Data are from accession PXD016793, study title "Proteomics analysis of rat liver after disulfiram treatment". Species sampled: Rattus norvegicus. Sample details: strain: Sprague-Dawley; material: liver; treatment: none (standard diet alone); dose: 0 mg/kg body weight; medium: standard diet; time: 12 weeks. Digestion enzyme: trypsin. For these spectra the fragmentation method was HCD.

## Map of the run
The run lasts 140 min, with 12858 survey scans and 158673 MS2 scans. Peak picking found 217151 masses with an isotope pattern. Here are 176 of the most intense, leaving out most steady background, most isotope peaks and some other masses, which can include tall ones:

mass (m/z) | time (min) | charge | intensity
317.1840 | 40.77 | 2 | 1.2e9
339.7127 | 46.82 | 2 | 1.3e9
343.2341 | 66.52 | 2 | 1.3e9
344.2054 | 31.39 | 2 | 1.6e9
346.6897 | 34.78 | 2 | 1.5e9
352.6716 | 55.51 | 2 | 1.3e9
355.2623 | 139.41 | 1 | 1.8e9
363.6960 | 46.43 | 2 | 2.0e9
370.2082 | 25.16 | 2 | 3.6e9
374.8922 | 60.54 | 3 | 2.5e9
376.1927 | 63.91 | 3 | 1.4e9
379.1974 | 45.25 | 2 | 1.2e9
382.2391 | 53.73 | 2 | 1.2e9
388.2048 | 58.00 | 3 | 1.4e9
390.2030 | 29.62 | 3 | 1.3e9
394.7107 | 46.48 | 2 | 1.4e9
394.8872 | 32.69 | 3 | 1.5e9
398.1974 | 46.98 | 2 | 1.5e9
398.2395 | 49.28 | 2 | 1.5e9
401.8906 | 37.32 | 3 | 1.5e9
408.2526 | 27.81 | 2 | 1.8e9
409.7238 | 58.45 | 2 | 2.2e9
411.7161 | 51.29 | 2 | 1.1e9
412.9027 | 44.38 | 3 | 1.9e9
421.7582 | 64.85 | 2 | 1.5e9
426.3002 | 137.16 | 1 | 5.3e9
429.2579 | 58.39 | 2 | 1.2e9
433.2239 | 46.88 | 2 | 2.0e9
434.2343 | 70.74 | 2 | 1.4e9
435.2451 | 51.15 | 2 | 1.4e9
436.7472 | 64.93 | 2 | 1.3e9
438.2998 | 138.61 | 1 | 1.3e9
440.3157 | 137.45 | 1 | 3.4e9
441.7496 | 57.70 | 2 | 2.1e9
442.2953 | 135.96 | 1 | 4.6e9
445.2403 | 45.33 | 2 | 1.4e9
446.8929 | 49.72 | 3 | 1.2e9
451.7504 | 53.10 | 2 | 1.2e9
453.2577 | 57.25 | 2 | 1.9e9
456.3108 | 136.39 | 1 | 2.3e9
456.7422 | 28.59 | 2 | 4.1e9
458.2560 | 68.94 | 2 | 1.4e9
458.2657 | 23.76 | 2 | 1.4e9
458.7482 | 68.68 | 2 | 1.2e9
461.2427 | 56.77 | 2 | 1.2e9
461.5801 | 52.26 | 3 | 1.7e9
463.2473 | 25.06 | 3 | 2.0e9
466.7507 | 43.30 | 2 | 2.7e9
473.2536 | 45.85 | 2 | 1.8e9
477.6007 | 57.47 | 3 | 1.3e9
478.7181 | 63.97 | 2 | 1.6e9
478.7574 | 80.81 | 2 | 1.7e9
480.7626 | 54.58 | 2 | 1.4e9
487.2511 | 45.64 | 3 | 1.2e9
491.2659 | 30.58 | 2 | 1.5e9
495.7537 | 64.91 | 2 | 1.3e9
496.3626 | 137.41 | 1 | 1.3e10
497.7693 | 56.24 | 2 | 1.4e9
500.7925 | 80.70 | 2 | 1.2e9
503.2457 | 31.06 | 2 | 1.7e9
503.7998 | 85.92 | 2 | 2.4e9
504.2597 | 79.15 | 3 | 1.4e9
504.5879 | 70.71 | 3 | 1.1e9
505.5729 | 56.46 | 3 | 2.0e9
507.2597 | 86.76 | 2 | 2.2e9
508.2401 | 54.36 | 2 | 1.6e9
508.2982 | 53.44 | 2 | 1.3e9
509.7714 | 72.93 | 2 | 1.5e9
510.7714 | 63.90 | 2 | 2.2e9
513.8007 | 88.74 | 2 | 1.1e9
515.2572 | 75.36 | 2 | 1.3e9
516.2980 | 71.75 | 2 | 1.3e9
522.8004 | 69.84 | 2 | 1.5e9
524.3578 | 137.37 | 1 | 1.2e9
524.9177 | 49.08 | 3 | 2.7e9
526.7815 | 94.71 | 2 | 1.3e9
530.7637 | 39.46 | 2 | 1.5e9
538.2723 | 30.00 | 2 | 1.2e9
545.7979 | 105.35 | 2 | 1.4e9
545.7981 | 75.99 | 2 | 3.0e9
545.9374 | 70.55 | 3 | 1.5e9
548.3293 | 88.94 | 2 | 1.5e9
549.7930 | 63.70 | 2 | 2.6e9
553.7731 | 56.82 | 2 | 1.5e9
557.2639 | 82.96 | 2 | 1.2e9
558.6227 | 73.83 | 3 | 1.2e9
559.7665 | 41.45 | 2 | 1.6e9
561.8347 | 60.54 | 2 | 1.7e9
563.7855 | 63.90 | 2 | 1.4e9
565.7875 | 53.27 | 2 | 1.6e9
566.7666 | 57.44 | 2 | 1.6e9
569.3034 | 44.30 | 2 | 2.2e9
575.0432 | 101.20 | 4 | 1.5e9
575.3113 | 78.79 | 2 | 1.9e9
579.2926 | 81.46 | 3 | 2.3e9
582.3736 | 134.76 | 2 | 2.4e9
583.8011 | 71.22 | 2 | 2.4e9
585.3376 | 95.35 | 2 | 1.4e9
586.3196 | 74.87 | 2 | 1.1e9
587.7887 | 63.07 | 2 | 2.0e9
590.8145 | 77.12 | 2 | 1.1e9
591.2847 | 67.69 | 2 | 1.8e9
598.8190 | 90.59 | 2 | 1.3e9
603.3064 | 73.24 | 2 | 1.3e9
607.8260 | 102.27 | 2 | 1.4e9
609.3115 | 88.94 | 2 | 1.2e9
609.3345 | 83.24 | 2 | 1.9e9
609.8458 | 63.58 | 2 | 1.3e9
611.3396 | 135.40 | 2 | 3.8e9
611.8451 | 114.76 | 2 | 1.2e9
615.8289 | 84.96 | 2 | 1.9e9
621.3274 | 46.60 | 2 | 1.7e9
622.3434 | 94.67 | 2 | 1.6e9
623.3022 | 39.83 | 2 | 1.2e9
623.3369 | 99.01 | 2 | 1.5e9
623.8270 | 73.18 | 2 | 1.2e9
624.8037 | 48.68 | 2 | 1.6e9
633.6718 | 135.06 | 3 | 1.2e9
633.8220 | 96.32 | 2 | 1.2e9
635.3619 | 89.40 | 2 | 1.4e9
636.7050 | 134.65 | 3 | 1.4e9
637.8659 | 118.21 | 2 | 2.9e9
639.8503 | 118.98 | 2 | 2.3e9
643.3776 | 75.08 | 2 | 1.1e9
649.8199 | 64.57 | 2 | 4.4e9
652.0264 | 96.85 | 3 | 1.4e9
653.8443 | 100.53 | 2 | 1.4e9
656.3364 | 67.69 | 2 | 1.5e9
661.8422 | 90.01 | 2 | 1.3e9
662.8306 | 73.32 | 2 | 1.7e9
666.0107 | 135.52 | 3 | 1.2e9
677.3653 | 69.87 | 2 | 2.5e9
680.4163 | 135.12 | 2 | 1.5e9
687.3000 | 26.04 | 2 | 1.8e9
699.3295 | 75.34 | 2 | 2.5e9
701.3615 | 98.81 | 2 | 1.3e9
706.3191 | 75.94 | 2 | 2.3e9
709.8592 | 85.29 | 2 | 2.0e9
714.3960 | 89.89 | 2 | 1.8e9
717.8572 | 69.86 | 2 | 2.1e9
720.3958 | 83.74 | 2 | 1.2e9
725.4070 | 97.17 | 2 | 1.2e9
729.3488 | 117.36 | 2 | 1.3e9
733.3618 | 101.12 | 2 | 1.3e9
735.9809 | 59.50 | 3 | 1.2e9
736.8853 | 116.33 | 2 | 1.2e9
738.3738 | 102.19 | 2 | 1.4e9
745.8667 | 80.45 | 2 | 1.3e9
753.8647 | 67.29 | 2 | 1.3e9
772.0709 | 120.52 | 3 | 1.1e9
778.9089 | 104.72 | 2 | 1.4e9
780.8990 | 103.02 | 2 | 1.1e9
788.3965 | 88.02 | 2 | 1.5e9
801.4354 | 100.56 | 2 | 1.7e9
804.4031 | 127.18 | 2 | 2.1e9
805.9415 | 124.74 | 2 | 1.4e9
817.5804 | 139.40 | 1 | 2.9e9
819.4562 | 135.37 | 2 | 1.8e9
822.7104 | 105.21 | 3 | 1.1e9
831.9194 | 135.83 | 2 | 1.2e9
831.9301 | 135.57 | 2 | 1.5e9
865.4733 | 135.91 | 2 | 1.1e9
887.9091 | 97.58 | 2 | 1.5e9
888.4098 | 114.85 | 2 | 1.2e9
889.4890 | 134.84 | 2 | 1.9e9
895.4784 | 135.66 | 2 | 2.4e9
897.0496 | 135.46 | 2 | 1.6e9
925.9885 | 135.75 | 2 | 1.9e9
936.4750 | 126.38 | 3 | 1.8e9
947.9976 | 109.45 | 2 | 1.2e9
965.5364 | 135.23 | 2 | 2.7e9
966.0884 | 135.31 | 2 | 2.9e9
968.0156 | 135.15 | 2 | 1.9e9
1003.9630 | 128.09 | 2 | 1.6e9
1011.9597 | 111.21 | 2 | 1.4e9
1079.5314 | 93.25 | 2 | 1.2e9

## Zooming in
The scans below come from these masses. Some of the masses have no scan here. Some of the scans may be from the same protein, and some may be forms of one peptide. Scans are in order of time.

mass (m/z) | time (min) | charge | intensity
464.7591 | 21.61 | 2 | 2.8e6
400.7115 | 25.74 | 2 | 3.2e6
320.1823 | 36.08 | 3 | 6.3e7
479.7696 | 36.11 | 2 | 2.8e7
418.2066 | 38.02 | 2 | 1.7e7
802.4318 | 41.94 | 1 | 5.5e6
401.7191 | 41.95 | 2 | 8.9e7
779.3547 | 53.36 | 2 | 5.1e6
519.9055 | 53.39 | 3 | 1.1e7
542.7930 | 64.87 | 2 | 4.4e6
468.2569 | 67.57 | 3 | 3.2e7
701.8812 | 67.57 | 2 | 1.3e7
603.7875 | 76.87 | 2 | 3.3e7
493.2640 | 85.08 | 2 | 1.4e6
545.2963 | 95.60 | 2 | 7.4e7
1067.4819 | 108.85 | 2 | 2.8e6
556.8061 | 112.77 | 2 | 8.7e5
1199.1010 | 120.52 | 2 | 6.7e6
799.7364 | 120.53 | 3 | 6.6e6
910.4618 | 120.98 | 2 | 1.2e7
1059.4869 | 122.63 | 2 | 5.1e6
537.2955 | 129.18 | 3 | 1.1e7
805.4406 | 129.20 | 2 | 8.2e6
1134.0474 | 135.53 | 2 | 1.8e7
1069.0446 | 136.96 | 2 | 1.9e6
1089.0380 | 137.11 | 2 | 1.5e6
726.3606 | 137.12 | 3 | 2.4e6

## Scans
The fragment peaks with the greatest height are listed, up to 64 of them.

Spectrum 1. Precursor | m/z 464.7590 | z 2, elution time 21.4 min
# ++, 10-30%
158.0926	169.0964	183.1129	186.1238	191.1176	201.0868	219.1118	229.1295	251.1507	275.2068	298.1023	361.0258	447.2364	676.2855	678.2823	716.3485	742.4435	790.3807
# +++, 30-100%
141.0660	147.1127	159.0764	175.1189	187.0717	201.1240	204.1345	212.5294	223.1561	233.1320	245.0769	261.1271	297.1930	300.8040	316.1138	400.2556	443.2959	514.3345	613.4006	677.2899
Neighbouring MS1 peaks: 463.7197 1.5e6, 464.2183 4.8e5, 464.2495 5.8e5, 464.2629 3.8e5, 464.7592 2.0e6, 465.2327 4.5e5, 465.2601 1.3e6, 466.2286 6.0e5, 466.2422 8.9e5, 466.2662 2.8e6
Matched peaks: y1 147.1127 | y2 275.2068 | y4 443.2959 | y5 514.3345 | y6 613.4006 | y7 742.4435 | b2 187.0717 | b3 316.1138 | b3-H2O 298.1023 | a2 159.0764 | PAK internal 297.1930
Best match: ADEVAPAKK, 99%

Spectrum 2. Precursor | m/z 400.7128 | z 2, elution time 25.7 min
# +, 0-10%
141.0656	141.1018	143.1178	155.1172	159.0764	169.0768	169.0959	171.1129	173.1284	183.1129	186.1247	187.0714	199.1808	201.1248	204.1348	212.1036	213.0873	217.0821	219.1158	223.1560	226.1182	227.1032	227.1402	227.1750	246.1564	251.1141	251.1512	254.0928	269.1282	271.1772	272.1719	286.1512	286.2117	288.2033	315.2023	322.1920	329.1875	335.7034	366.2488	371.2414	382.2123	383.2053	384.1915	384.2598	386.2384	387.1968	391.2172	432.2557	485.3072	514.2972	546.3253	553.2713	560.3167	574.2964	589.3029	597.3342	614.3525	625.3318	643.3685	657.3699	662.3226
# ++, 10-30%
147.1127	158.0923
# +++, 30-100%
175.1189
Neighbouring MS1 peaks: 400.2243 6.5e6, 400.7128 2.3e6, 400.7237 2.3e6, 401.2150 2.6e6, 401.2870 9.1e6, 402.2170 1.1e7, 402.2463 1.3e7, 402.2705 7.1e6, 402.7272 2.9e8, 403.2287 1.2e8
Compared with scan 1, the neutral mass is about 128.09 Da lighter. Recurring here: scan 1's b2 and y1. Shifted by that mass: that scan's y4 to 315.2023 (y3 here), y5 to 386.2384 (y4 here), y6 to 485.3072 (y5 here), y7 to 614.3525 (y6 here).
Matched peaks: y1 147.1127 | y3 315.2023 | y4 386.2384 | y5 485.3072 | y6 614.3525 | b2 187.0714 | y2-NH3 201.1248 | a2 159.0764
Best match: ADEVAPAK, 90%

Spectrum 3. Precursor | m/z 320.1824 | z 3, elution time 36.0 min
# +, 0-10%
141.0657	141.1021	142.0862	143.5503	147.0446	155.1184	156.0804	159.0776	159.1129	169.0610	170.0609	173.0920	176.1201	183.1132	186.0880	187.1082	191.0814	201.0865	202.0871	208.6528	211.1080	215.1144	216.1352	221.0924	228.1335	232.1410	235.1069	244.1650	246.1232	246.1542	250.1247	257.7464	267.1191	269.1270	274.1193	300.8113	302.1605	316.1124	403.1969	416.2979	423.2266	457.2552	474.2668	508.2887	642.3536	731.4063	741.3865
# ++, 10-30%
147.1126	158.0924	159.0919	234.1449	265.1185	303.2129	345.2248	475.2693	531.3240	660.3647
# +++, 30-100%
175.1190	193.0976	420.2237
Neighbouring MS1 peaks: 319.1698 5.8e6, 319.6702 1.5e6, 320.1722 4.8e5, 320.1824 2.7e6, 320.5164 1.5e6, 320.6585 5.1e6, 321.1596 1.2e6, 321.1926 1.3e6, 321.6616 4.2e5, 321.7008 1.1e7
Matched peaks: y1 175.1190 | y2 303.2129 | y3 416.2979 | y3++ 208.6528 | y4 531.3240 | y5 660.3647 | y6 731.4063 | y7++ 423.2266 | b2 228.1335 | y1-NH3 158.0924 | y5-H2O 642.3536 | b2-NH3 211.1080 | AED internal 316.1124 | y1 M+1 176.1201
Best match: LNAEDIKR, 99%

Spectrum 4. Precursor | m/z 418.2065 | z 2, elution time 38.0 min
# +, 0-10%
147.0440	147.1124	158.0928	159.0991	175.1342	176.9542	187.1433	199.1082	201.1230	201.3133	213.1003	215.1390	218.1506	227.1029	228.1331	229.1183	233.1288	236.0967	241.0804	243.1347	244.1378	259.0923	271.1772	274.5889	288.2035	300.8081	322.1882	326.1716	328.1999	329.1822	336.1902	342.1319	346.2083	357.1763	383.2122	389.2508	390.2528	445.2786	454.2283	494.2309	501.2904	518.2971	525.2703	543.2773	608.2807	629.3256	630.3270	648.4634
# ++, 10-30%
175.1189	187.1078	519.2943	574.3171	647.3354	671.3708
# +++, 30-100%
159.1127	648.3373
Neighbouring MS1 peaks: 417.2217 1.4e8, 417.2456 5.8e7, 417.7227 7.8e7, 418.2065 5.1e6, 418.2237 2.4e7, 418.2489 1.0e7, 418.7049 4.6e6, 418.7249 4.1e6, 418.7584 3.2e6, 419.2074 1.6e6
Matched peaks: y1 175.1189 | y2 322.1882 | y4 494.2309 | y5 608.2807 | b3 228.1331 | y1-NH3 158.0928
Best match: AGVNGDFR, 90%

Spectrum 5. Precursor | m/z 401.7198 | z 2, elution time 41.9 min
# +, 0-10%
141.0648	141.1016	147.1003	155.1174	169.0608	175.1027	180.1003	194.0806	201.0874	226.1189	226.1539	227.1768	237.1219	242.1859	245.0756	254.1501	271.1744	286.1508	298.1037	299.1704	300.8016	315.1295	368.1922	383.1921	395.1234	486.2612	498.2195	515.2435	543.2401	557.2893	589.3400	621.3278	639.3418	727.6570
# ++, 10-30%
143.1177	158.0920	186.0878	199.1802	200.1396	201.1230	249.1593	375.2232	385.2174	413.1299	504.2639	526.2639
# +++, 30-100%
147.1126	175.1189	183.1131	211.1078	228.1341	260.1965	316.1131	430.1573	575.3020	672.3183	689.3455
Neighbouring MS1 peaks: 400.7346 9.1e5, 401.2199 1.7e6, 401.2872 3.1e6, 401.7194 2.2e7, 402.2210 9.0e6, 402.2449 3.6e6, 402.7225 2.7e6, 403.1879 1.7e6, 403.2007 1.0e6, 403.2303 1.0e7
Relative to scan 3, this peptide measures about 156.10 Da lighter. Recurring here: scan 3's b2. Moved by the same mass: that scan's y2 to 147.1126 (y1 here), y3 to 260.1965 (y2 here), y4 to 375.2232 (y3 here), y5 to 504.2639 (y4 here), y6 to 575.3020 (y5 here).
Matched peaks: y1 147.1126 | y2 260.1965 | y3 375.2232 | y4 504.2639 | y5 575.3020 | y6 689.3455 | b2 228.1341 | b3 299.1704 | b5 543.2401 | y2-H2O 242.1859 | y5-H2O 557.2893 | y6-NH3 672.3183 | b2-NH3 211.1078 | a2 200.1396 | a3 271.1744 | a5 515.2435 | NA-CO internal 158.0920 | NA internal 186.0878 | AE internal 201.0874 | ED internal 245.0756 | AED-H2O internal 298.1037 | NAE internal 315.1295 | AED internal 316.1131 | NAED internal 430.1573
Best match: LNAEDIK, 99%

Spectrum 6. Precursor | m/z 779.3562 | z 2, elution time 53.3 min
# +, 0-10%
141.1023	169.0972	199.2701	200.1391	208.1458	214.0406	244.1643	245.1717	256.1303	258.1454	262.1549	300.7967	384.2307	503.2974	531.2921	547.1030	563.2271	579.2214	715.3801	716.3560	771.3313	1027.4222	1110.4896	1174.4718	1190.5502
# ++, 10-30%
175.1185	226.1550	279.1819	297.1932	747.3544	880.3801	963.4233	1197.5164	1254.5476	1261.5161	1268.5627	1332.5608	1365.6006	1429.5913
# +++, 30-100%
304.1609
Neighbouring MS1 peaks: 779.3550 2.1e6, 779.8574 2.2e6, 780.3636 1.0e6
Matched peaks: y1 175.1185 | y2 304.1609 | y4 579.2214 | y7 880.3801 | y8 1027.4222 | y9 1174.4718 | y10 1261.5161 | y11 1332.5608 | y12 1429.5913 | b2 226.1550 | b3 297.1932 | b4 384.2307 | b5 531.2921 | b11 1254.5476 | y8-CH4SO 963.4233 | y9-CH4SO 1110.4896 | y10-CH4SO 1197.5164 | y11-CH4SO 1268.5627 | b2-H2O 208.1458 | b3-H2O 279.1819 | b7-CH4SO 715.3801 | b11-CH4SO 1190.5502 | b12-H2O 1365.6006 | a5 503.2974 | precursor-CH4SO++ 747.3544 | PA-CO internal 141.1023 | PA internal 169.0972 | PAS internal 256.1303
Best match: KPASFM(+15.99)TSIC(+57.02)DER, 99%

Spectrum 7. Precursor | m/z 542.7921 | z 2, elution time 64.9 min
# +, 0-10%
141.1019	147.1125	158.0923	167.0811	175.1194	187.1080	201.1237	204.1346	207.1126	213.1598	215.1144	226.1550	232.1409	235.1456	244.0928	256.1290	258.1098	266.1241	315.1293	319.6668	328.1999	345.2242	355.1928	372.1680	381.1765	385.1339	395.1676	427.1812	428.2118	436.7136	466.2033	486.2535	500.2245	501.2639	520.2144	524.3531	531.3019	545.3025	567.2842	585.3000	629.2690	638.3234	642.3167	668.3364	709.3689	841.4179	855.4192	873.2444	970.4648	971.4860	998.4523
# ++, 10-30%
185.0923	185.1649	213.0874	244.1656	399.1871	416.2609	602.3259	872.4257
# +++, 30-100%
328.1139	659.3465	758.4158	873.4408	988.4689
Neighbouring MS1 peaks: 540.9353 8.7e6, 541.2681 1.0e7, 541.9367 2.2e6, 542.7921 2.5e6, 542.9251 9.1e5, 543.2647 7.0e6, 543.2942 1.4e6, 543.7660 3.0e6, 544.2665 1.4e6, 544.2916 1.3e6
Matched peaks: y1 147.1125 | y2 244.1656 | y4 501.2639 | y5 638.3234 | y5++ 319.6668 | y6 709.3689 | y7 872.4257 | y7++ 436.7136 | y8 971.4860 | y8++ 486.2535 | b2 213.1598 | b7 841.4179 | y2-H2O 226.1550 | y3-H2O 355.1928 | a2 185.1649
Best match: LVYAHQEPK, 99%

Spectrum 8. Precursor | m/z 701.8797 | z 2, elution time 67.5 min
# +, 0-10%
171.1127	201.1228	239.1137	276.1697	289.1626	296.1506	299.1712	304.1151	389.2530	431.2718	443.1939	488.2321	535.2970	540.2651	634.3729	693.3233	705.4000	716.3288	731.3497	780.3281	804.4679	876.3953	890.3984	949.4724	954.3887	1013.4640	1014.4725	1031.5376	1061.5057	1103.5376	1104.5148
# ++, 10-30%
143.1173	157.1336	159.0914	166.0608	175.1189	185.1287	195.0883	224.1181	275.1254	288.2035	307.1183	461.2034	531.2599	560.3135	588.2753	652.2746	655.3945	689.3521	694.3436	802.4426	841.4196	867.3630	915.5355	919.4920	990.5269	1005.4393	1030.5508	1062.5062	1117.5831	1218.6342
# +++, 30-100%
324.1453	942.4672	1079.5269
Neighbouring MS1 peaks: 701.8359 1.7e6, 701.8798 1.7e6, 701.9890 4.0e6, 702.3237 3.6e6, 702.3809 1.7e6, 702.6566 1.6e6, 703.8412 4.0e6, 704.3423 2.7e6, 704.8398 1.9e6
Matched peaks: y3 431.2718 | y4 560.3135 | y5 689.3521 | y6 802.4426 | y7 915.5355 | y8 1030.5508 | y9 1117.5831 | y10 1218.6342 | b2 185.1287 | b5 488.2321 | a2 157.1336
Best match: ALTSDILEEQRK, 99%

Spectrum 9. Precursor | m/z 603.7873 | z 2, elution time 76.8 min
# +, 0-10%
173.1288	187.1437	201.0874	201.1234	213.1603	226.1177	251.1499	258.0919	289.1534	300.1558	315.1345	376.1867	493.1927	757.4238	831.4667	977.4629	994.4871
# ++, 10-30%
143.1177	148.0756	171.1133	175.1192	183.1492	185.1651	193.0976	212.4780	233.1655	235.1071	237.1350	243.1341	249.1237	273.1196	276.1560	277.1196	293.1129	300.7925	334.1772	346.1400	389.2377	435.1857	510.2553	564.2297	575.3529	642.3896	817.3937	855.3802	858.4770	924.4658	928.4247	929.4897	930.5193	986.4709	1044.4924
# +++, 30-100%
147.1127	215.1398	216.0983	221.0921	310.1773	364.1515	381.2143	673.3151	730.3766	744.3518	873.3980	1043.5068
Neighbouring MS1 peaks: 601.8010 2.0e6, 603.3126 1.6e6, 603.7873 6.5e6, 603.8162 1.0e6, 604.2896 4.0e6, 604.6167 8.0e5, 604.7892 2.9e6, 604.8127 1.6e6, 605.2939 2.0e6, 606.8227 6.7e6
Matched peaks: y1 147.1127 | y2 310.1773 | y3 381.2143 | y4 510.2553 | y5 673.3151 | y6 744.3518 | y7 873.3980 | y8 986.4709 | y9 1043.5068 | b2 221.0921 | b3 334.1772 | y7-H2O 855.3802 | a2 193.0976 | GI-CO internal 143.1177 | GI internal 171.1133 | EA internal 201.0874 | IE-CO internal 215.1398 | AY internal 235.1071 | IE internal 243.1341 | YE internal 293.1129 | GIE internal 300.1558 | EAY-H2O internal 346.1400 | EAY internal 364.1515 | AYEA internal 435.1857 | EAYE internal 493.1927
Best match: YGIEAYEAYK, 99%

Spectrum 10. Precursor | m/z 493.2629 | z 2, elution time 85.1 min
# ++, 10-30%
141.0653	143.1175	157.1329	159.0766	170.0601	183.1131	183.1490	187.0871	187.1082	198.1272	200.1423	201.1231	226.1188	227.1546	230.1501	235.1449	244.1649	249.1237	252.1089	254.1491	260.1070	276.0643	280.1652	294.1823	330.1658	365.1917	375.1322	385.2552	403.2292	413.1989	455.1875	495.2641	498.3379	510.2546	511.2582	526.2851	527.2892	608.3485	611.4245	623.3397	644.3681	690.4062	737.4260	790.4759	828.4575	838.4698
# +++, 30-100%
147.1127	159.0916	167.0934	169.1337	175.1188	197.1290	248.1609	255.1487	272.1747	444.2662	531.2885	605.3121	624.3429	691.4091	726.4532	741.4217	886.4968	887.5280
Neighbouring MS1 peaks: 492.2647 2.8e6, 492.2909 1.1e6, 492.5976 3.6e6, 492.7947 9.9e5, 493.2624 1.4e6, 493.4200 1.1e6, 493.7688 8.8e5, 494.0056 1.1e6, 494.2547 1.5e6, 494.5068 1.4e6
Matched peaks: y1 147.1127 | y5 605.3121 | b5 510.2546 | a2 183.1131 | a3 254.1491
Best match: (-17.03)-QVAVEELSK, 50%

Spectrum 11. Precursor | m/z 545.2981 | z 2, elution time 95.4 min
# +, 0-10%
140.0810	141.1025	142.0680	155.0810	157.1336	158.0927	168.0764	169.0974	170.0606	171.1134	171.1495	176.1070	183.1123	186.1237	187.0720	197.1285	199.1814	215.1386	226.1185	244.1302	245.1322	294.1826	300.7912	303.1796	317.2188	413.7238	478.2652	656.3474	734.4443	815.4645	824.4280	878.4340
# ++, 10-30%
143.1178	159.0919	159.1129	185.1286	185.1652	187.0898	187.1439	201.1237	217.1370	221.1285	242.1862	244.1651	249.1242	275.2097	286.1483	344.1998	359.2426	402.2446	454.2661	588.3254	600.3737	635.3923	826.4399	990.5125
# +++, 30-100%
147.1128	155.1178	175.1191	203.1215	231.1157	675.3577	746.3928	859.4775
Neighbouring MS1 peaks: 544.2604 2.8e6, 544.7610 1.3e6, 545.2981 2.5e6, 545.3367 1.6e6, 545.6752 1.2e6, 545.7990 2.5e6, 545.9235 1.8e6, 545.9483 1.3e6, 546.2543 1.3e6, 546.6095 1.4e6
Matched peaks: y1 175.1191 | y2 303.1796 | y3 402.2446 | y4 588.3254 | y5 675.3577 | y6 746.3928 | y7 859.4775 | y8 990.5125 | b2 231.1157 | b3 344.1998 | y1-NH3 158.0927 | y2-NH3 286.1483 | a2 203.1215 | LA-CO internal 157.1336 | LA internal 185.1286 | ML-CO internal 217.1370 | ML internal 245.1322 | W immonium 159.0919
Best match: VMLASWVQR, 99%

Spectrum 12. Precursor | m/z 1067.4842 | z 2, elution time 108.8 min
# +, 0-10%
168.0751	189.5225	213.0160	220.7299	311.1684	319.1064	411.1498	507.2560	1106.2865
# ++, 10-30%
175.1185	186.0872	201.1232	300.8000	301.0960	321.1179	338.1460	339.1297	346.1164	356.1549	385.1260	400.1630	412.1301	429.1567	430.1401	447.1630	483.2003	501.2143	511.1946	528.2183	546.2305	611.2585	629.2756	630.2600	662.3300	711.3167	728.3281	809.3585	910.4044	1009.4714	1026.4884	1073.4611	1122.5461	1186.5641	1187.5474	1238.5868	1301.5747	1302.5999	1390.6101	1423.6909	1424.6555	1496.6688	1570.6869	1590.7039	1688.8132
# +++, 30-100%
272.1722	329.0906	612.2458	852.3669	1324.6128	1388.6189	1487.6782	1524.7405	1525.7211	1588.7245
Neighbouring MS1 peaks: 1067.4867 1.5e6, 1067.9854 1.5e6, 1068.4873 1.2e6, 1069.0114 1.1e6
Matched peaks: y1 175.1185 | y2 272.1722 | y5 662.3300 | y6 809.3585 | y7 910.4044 | y8 1073.4611 | y9 1186.5641 | y10 1301.5747 | y11 1388.6189 | y12 1487.6782 | y13 1588.7245 | b2 186.0872 | b3 346.1164 | b4 447.1630 | b5 546.2305 | y8-CH4SO 1009.4714 | y9-CH4SO 1122.5461 | y11-CH4SO 1324.6128 | b2-H2O 168.0751 | b3-NH3 329.0906 | b4-H2O 429.1567 | b4-NH3 430.1401 | b5-H2O 528.2183 | b6-H2O 629.2756 | b6-NH3 630.2600 | b7-H2O 728.3281 | TV internal 201.1232 | GC(+57.02)T-H2O internal 301.0960 | GC(+57.02)T internal 319.1064
Best match: QGC(+57.02)TVTVSDLYTM(+15.99)NFEPR, 99%

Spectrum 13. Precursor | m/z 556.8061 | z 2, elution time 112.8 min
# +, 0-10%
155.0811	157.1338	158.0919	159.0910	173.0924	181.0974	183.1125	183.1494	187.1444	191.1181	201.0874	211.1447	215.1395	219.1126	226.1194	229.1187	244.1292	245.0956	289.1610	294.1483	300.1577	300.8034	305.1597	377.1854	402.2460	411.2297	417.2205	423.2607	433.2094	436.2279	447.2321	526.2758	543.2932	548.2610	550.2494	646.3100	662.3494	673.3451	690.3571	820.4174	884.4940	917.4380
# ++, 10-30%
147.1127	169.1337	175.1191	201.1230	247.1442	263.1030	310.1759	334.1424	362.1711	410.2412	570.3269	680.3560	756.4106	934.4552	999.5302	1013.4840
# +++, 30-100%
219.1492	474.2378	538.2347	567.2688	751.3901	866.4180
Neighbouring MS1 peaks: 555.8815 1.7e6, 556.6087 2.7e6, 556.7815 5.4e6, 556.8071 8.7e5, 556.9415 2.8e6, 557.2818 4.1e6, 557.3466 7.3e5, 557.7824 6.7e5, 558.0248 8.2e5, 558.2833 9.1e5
Matched peaks: no ion series assigned
Best match: no reliable match
Seems to contain ions of: VFDAIMNFR, 2+, precursor 556.78. Ions: y1 175.1191 | b2 247.1442 | b3 362.1711 | b4 433.2094 | y3 436.2279 | y4 567.2688 | y5 680.3560 | y6 751.3901 | y7 866.4180 | y8 1013.4840

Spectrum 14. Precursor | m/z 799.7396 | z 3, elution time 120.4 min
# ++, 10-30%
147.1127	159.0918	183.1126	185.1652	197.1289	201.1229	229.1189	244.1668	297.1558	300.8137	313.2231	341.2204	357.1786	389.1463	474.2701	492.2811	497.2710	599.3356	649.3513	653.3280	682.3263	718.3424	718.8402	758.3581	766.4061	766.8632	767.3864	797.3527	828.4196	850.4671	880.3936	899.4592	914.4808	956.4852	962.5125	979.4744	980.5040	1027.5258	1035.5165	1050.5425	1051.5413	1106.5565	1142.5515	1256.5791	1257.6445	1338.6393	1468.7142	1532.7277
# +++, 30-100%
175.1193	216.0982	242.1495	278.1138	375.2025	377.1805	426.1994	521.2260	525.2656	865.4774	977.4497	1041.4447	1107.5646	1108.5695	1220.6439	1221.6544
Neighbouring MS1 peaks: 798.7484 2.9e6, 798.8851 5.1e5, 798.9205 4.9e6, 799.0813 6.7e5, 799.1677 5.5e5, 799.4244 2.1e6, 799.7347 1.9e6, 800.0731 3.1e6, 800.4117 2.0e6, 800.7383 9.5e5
Matched peaks: y1 175.1193 | y5 682.3263 | y6 797.3527 | y8 1041.4447 | y8++ 521.2260 | y11 1338.6393 | y12++ 718.3424 | y13 1532.7277 | y13++ 766.8632 | b3 242.1495 | b4 341.2204 | b8 766.4061 | b9 865.4774 | b10 962.5125 | y7-CH4SO 880.3936 | y8-CH4SO 977.4497 | y13-CH4SO 1468.7142 | y13-NH3++ 758.3581 | a4 313.2231 | PAQ internal 297.1558 | QEV internal 357.1786 | PAQE internal 426.1994 | PPPTV internal 492.2811 | PAQEV internal 525.2656 | W immonium 159.0918 | y12++ M+1 718.8402
Best match: GAIVPAQEVPPPTVPM(+15.99)DYSWAR, 90%

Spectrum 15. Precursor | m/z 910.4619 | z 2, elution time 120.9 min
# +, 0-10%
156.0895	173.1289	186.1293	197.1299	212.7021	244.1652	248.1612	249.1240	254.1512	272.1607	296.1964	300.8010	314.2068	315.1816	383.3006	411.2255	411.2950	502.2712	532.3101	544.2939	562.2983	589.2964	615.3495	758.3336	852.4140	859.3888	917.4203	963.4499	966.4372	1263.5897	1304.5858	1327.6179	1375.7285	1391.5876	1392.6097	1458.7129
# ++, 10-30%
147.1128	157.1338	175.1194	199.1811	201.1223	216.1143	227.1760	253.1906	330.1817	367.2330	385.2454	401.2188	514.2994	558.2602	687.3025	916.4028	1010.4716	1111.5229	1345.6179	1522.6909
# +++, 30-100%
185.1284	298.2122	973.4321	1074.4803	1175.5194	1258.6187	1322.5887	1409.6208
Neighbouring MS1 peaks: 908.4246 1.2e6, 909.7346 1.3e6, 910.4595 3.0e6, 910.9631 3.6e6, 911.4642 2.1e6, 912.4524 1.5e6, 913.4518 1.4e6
Matched peaks: y1 147.1128 | y2 248.1612 | y3 411.2255 | y4 558.2602 | y5 687.3025 | y6 758.3336 | y7 859.3888 | y8 916.4028 | y9 973.4321 | y10 1074.4803 | y11 1175.5194 | y12 1322.5887 | y13 1409.6208 | y14 1522.6909 | b2 185.1284 | b3 298.2122 | b4 411.2950 | y8-CH4SO 852.4140 | y10-CH4SO 1010.4716 | y11-CH4SO 1111.5229 | y12-H2O 1304.5858 | y13-CH4SO 1345.6179 | y13-H2O 1391.5876 | y13-NH3 1392.6097 | y14-CH4SO 1458.7129 | a2 157.1338 | a4 383.3006 | LS-CO internal 173.1289 | LL-CO internal 199.1811 | LS internal 201.1223 | LL internal 227.1760 | FT internal 249.1240 | LLS-H2O internal 296.1964 | LLS internal 314.2068 | ALLS internal 385.2454 | b2 M+1 186.1293
Best match: LALLSFTTGGTAEM(+15.99)YTK, 99%

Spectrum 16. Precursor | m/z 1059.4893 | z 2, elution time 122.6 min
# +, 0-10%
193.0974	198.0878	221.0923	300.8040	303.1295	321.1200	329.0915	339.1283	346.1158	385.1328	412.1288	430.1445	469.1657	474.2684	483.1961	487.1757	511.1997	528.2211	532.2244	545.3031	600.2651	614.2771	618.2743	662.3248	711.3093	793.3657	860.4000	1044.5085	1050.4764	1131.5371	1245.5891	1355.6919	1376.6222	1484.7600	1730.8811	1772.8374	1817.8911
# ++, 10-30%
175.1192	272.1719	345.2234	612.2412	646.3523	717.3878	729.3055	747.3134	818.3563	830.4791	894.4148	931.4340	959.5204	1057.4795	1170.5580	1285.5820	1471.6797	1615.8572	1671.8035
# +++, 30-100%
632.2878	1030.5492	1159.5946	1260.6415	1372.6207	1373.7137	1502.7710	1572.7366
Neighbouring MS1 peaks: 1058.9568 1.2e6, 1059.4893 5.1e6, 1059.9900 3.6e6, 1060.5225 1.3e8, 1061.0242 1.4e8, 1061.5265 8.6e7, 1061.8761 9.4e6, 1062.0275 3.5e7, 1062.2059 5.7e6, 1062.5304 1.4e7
Relative to scan 12, the neutral mass is about 15.99 Da lighter. Shared peaks include that scan's b3, y1, y2 and y5. Moved by the same mass: that scan's y6 to 793.3657, y7 to 894.4148, y8 to 1057.4795, y9 to 1170.5580, y10 to 1285.5820.
Matched peaks: y1 175.1192 | y2 272.1719 | y5 662.3248 | y6 793.3657 | y7 894.4148 | y8 1057.4795 | y9 1170.5580 | y10 1285.5820 | y11 1372.6207 | y12 1471.6797 | y13 1572.7366 | y14 1671.8035 | y15 1772.8374 | b3 346.1158 | b3-NH3 329.0915 | b4-NH3 430.1445 | b5-H2O 528.2211 | precursor-H2O++ 1050.4764
Best match: QGC(+57.02)TVTVSDLYTMNFEPR, 99%
Likely also present: GYFDEEMNSILADPGDDTK, 2+, precursor 1058.95. Ions: b2 221.0923 | y6 632.2878 | y7 747.3134 | y8 818.3563 | y9 931.4340 | y12 1245.5891

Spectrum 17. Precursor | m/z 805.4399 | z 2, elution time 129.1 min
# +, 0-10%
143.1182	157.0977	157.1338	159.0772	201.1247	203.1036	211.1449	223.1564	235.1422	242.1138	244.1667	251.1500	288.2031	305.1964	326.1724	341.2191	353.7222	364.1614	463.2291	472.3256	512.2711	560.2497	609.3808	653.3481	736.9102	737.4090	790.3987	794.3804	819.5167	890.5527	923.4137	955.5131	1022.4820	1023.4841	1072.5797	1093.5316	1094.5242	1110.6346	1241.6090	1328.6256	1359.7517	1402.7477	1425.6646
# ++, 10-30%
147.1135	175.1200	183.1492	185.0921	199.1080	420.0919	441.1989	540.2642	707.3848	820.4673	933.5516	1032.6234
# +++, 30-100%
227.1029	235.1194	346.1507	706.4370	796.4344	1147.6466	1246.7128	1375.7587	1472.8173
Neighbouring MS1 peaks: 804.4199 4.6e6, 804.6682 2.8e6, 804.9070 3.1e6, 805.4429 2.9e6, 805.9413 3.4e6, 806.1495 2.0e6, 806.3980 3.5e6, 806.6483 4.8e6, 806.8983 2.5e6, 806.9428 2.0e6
Matched peaks: y1 175.1200 | y2 288.2031 | y6 707.3848 | y7 820.4673 | y8 933.5516 | y9 1032.6234 | y10 1147.6466 | y11 1246.7128 | y12 1375.7587 | y13 1472.8173 | y13++ 736.9102 | b2 235.1194 | b3 364.1614 | b4 463.2291 | b3-H2O 346.1507 | b5-H2O 560.2497 | precursor-H2O++ 796.4344 | AS internal 159.0772 | PE-CO internal 199.1080 | SL internal 201.1247 | PE internal 227.1029 | PEV internal 326.1724 | LIN internal 341.2191 | PEVD internal 441.1989 | PEVDV internal 540.2642 | PEVDVL internal 653.3481 | y13++ M+1 737.4090
Best match: HPEVDVLINFASLR, 99%

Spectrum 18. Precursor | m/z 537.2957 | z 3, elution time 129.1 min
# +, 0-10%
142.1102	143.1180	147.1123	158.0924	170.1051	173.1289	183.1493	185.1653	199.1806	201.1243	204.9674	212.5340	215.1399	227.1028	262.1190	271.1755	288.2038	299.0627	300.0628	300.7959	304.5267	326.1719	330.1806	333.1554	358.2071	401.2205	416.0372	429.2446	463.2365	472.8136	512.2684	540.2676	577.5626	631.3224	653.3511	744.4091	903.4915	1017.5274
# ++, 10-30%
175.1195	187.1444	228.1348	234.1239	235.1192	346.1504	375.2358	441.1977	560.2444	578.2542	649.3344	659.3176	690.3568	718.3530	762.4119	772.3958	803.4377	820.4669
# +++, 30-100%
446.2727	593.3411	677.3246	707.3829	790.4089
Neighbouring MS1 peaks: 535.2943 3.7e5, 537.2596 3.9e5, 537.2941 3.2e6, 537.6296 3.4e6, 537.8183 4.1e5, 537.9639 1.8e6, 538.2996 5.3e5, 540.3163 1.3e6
The same neutral mass as scan 17, in a different charge state and at about the same time. Recurring here: scan 17's b2, y1, y2, y6 and y7.
Matched peaks: y1 175.1195 | y2 288.2038 | y3 375.2358 | y4 446.2727 | y5 593.3411 | y6 707.3829 | y7 820.4669 | b2 235.1192 | b5 578.2542 | b6 677.3246 | b7 790.4089 | b8 903.4915 | b9 1017.5274 | y1-NH3 158.0924 | y2-NH3 271.1755 | y3-NH3 358.2071 | y4-NH3 429.2446 | y6-NH3 690.3568 | y7-NH3 803.4377 | b3-H2O 346.1504 | b5-H2O 560.2444 | b6-H2O 659.3176 | b7-H2O 772.3958 | a6 649.3344 | a7 762.4119 | SL-CO internal 173.1289 | SL internal 201.1243 | PE internal 227.1028 | IN internal 228.1348 | NF-CO internal 234.1239 | NF internal 262.1190 | PEV internal 326.1719 | NFA internal 333.1554 | PEVD internal 441.1977 | PEVDV internal 540.2676 | PEVDVL internal 653.3511
Best match: HPEVDVLINFASLR, 99%

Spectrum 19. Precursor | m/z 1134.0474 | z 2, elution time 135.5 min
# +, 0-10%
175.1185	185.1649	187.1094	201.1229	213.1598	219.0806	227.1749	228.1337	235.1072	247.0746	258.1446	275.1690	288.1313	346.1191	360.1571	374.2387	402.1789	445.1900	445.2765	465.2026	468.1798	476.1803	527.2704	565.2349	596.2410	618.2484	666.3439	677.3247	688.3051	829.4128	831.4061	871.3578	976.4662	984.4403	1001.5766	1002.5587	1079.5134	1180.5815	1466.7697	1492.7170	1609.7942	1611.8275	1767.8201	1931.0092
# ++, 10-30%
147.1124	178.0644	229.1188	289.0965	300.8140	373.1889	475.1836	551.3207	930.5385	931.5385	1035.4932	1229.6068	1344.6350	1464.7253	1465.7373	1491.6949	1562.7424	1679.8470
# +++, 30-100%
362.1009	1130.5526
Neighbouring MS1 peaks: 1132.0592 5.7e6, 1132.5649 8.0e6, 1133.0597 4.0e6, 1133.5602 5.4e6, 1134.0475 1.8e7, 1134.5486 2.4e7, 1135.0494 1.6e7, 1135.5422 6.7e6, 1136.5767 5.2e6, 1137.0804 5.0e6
Matched peaks: y1 147.1124 | y5 551.3207 | y6 666.3439 | y7 829.4128 | y8 976.4662 | y10 1130.5526 | y11 1229.6068 | y12 1344.6350 | y13 1491.6949 | y14 1562.7424 | b2 213.1598 | b3 373.1889 | b6-NH3 688.3051 | a2 185.1649 | C(+57.02)QG internal 346.1191 | LC(+57.02)Q internal 402.1789
Best match: VLC(+57.02)QGFAFDVPGFYDSGFLK, 99%
Likely also present: DMDLIDVNEAFAPQFLAVQK, 2+, precursor 1132.57. Ions: b2 247.0746 | y2 275.1690 | b3 362.1009 | y3 374.2387 | y4 445.2765 | b4 475.1836 | y8 930.5385 | y9 1001.5766

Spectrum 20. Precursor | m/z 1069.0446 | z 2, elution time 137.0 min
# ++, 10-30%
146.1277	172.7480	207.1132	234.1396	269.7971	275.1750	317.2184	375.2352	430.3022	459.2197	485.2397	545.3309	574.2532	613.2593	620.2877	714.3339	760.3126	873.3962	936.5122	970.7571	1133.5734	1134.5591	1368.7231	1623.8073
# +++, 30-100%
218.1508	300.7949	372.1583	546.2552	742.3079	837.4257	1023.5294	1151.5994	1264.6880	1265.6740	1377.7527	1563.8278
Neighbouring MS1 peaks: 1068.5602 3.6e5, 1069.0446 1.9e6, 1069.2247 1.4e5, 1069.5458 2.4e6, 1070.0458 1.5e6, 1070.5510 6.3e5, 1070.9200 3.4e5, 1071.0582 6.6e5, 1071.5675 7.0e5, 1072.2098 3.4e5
Matched peaks: y2 218.1508 | y3 317.2184 | y4 430.3022 | y5 545.3309 | y7 837.4257 | y8 936.5122 | y9 1023.5294 | y10 1151.5994 | y11 1264.6880 | y12 1377.7527 | y14 1563.8278 | b5 574.2532 | b7 760.3126 | b8 873.3962 | y10-H2O 1133.5734 | y10-NH3 1134.5591 | b6-H2O 613.2593 | b7-H2O 742.3079 | a2 207.1132 | a5 546.2552
Best match: SFD(-18.01)ELGEIIQSVYEDLVAK, 60% or S(-18.01)FDELGEIIQSVYEDLVAK, 15% or SFDE(-18.01)LGEIIQSVYEDLVAK, 15%
Localization is not certain.

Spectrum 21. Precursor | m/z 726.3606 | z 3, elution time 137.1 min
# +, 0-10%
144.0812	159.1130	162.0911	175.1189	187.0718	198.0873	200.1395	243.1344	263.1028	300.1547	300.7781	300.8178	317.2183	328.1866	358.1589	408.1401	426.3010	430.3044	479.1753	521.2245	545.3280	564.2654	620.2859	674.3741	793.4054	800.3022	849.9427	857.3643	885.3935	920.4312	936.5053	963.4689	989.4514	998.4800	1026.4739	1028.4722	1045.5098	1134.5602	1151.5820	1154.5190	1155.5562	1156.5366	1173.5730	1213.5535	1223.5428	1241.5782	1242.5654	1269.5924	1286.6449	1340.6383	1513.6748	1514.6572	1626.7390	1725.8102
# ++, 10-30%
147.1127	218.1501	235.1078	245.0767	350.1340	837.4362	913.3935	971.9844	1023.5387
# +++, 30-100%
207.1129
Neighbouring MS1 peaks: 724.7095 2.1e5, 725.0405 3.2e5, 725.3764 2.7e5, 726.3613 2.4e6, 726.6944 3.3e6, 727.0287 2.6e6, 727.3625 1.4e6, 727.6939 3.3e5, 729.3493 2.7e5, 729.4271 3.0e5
Matched peaks: y1 147.1127 | y2 218.1501 | y3 317.2183 | y3++ 159.1130 | y4 430.3044 | y5 545.3280 | y6 674.3741 | y7 837.4362 | y8 936.5053 | y9 1023.5387 | y10 1151.5820 | y14++ 793.4054 | y15++ 849.9427 | y17++ 971.9844 | y18++ 1045.5098 | b2 235.1078 | b3 350.1340 | b4 479.1753 | b7 800.3022 | b8 913.3935 | b9 1026.4739 | b10 1154.5190 | b11 1241.5782 | b12 1340.6383 | y2-H2O 200.1395 | y10-NH3 1134.5602 | y17-NH3++ 963.4689 | b11-H2O 1223.5428 | a2 207.1129 | a8 885.3935 | a9 998.4800 | EL internal 243.1344 | DE internal 245.0767 | FD internal 263.1028 | ELG internal 300.1547 | DLV internal 328.1866 | DEL internal 358.1589 | YED internal 408.1401 | YEDL internal 521.2245
Best match: SFDELGEIIQSVYEDLVAK with a sodium ion in place of a proton (+21.982 Da) (unlocalised), 90%

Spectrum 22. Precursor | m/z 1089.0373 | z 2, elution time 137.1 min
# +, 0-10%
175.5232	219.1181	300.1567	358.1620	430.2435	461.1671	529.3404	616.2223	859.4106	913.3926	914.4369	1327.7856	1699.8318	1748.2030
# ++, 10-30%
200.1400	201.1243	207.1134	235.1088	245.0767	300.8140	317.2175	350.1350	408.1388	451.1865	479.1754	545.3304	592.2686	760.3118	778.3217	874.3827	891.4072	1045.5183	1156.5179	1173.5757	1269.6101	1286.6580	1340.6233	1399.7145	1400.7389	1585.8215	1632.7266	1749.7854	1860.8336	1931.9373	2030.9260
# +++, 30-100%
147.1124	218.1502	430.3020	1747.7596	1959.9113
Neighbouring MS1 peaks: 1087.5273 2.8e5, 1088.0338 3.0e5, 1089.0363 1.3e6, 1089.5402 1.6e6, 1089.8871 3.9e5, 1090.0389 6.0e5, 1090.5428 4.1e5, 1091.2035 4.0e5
Same neutral mass as scan 21, in a different charge state and at about the same time. A modification may sit on another residue here, which would move the fragments between the two sites. The peaks in common include scan 21's b2, b3, b4, y1, y2, y3, y4 and y5.
Matched peaks: y1 147.1124 | y2 218.1502 | y3 317.2175 | y4 430.3020 | y5 545.3304 | y7 859.4106 | y9 1045.5183 | y10 1173.5757 | y11 1286.6580 | y14 1585.8215 | b2 235.1088 | b3 350.1350 | b4 479.1754 | b5 592.2686 | b7 778.3217 | b8 891.4072 | b14 1632.7266 | b15 1747.7596 | b16 1860.8336 | b17 1959.9113 | b18 2030.9260 | y2-H2O 200.1400 | y2-NH3 201.1243 | y11-NH3 1269.6101 | b4-H2O 461.1671 | b7-H2O 760.3118 | a2 207.1134 | DE internal 245.0767 | ELG internal 300.1567 | DEL internal 358.1620
Best match: SFDELGEIIQSVYEDLVAK plus a sodium ion in place of a proton (+21.982 Da), site not determined, 90%

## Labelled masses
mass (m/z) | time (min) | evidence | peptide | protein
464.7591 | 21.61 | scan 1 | ADEVAPAKK | Acly
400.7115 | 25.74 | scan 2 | ADEVAPAK | Acly
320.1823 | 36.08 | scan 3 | LNAEDIKR | Acly
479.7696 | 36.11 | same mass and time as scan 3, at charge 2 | LNAEDIKR | Acly
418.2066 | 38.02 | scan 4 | AGVNGDFR | Nqo2
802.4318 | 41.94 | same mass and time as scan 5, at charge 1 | LNAEDIK | Acly
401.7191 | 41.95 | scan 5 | LNAEDIK | Acly
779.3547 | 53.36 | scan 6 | KPASFM(+15.99)TSIC(+57.02)DER | Acly
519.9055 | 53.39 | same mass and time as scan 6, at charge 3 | KPASFM(+15.99)TSIC(+57.02)DER | Acly
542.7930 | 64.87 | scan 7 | LVYAHQEPK | Nqo2
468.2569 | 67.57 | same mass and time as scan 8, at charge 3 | ALTSDILEEQRK | Nqo2
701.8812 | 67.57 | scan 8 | ALTSDILEEQRK | Nqo2
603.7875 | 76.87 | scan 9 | YGIEAYEAYK | Nqo2
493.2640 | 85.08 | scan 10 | (-17.03)-QVAVEELSK (uncertain) | Nqo2, if the peptide is right
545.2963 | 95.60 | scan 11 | VMLASWVQR | Nqo2
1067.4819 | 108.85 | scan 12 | QGC(+57.02)TVTVSDLYTM(+15.99)NFEPR | Nqo2
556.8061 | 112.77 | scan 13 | unassigned | -
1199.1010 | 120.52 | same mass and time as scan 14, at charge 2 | GAIVPAQEVPPPTVPM(+15.99)DYSWAR | Acly
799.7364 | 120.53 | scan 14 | GAIVPAQEVPPPTVPM(+15.99)DYSWAR | Acly
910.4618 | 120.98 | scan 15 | LALLSFTTGGTAEM(+15.99)YTK | Nqo2
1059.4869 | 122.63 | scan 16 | QGC(+57.02)TVTVSDLYTMNFEPR | Nqo2
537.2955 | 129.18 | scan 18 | HPEVDVLINFASLR | Acly
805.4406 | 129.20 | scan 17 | HPEVDVLINFASLR | Acly
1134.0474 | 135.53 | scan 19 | VLC(+57.02)QGFAFDVPGFYDSGFLK | Nqo2
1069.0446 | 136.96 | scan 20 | SFD(-18.01)ELGEIIQSVYEDLVAK (site uncertain) | Acly
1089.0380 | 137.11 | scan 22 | SFDELGEIIQSVYEDLVAK, carrying a sodium ion in place of a proton (+21.982 Da) at an undetermined site | Acly
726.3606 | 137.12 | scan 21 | SFDELGEIIQSVYEDLVAK with a sodium ion in place of a proton (+21.982 Da) (unlocalised) | Acly

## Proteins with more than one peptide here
- Scans 1, 2, 3, 5, 6, 14, 17, 18, 20, 21 and 22: 8 peptides of ATP-citrate synthase (Acly, P16638). These scans cover residues 160-167, 460-468, 562-575, 788-828 and 835-847 of its 1100 residues.
- Scans 4, 7, 8, 9, 11, 12, 15, 16 and 19: 8 peptides of Ribosyldihydronicotinamide dehydrogenase [quinone] (Nqo2, Q6AY80). These scans cover residues 8-16, 33-50, 68-77, 80-91, 120-139, 142-166 and 203-211 of its 231 residues. Scan 10 may belong here too.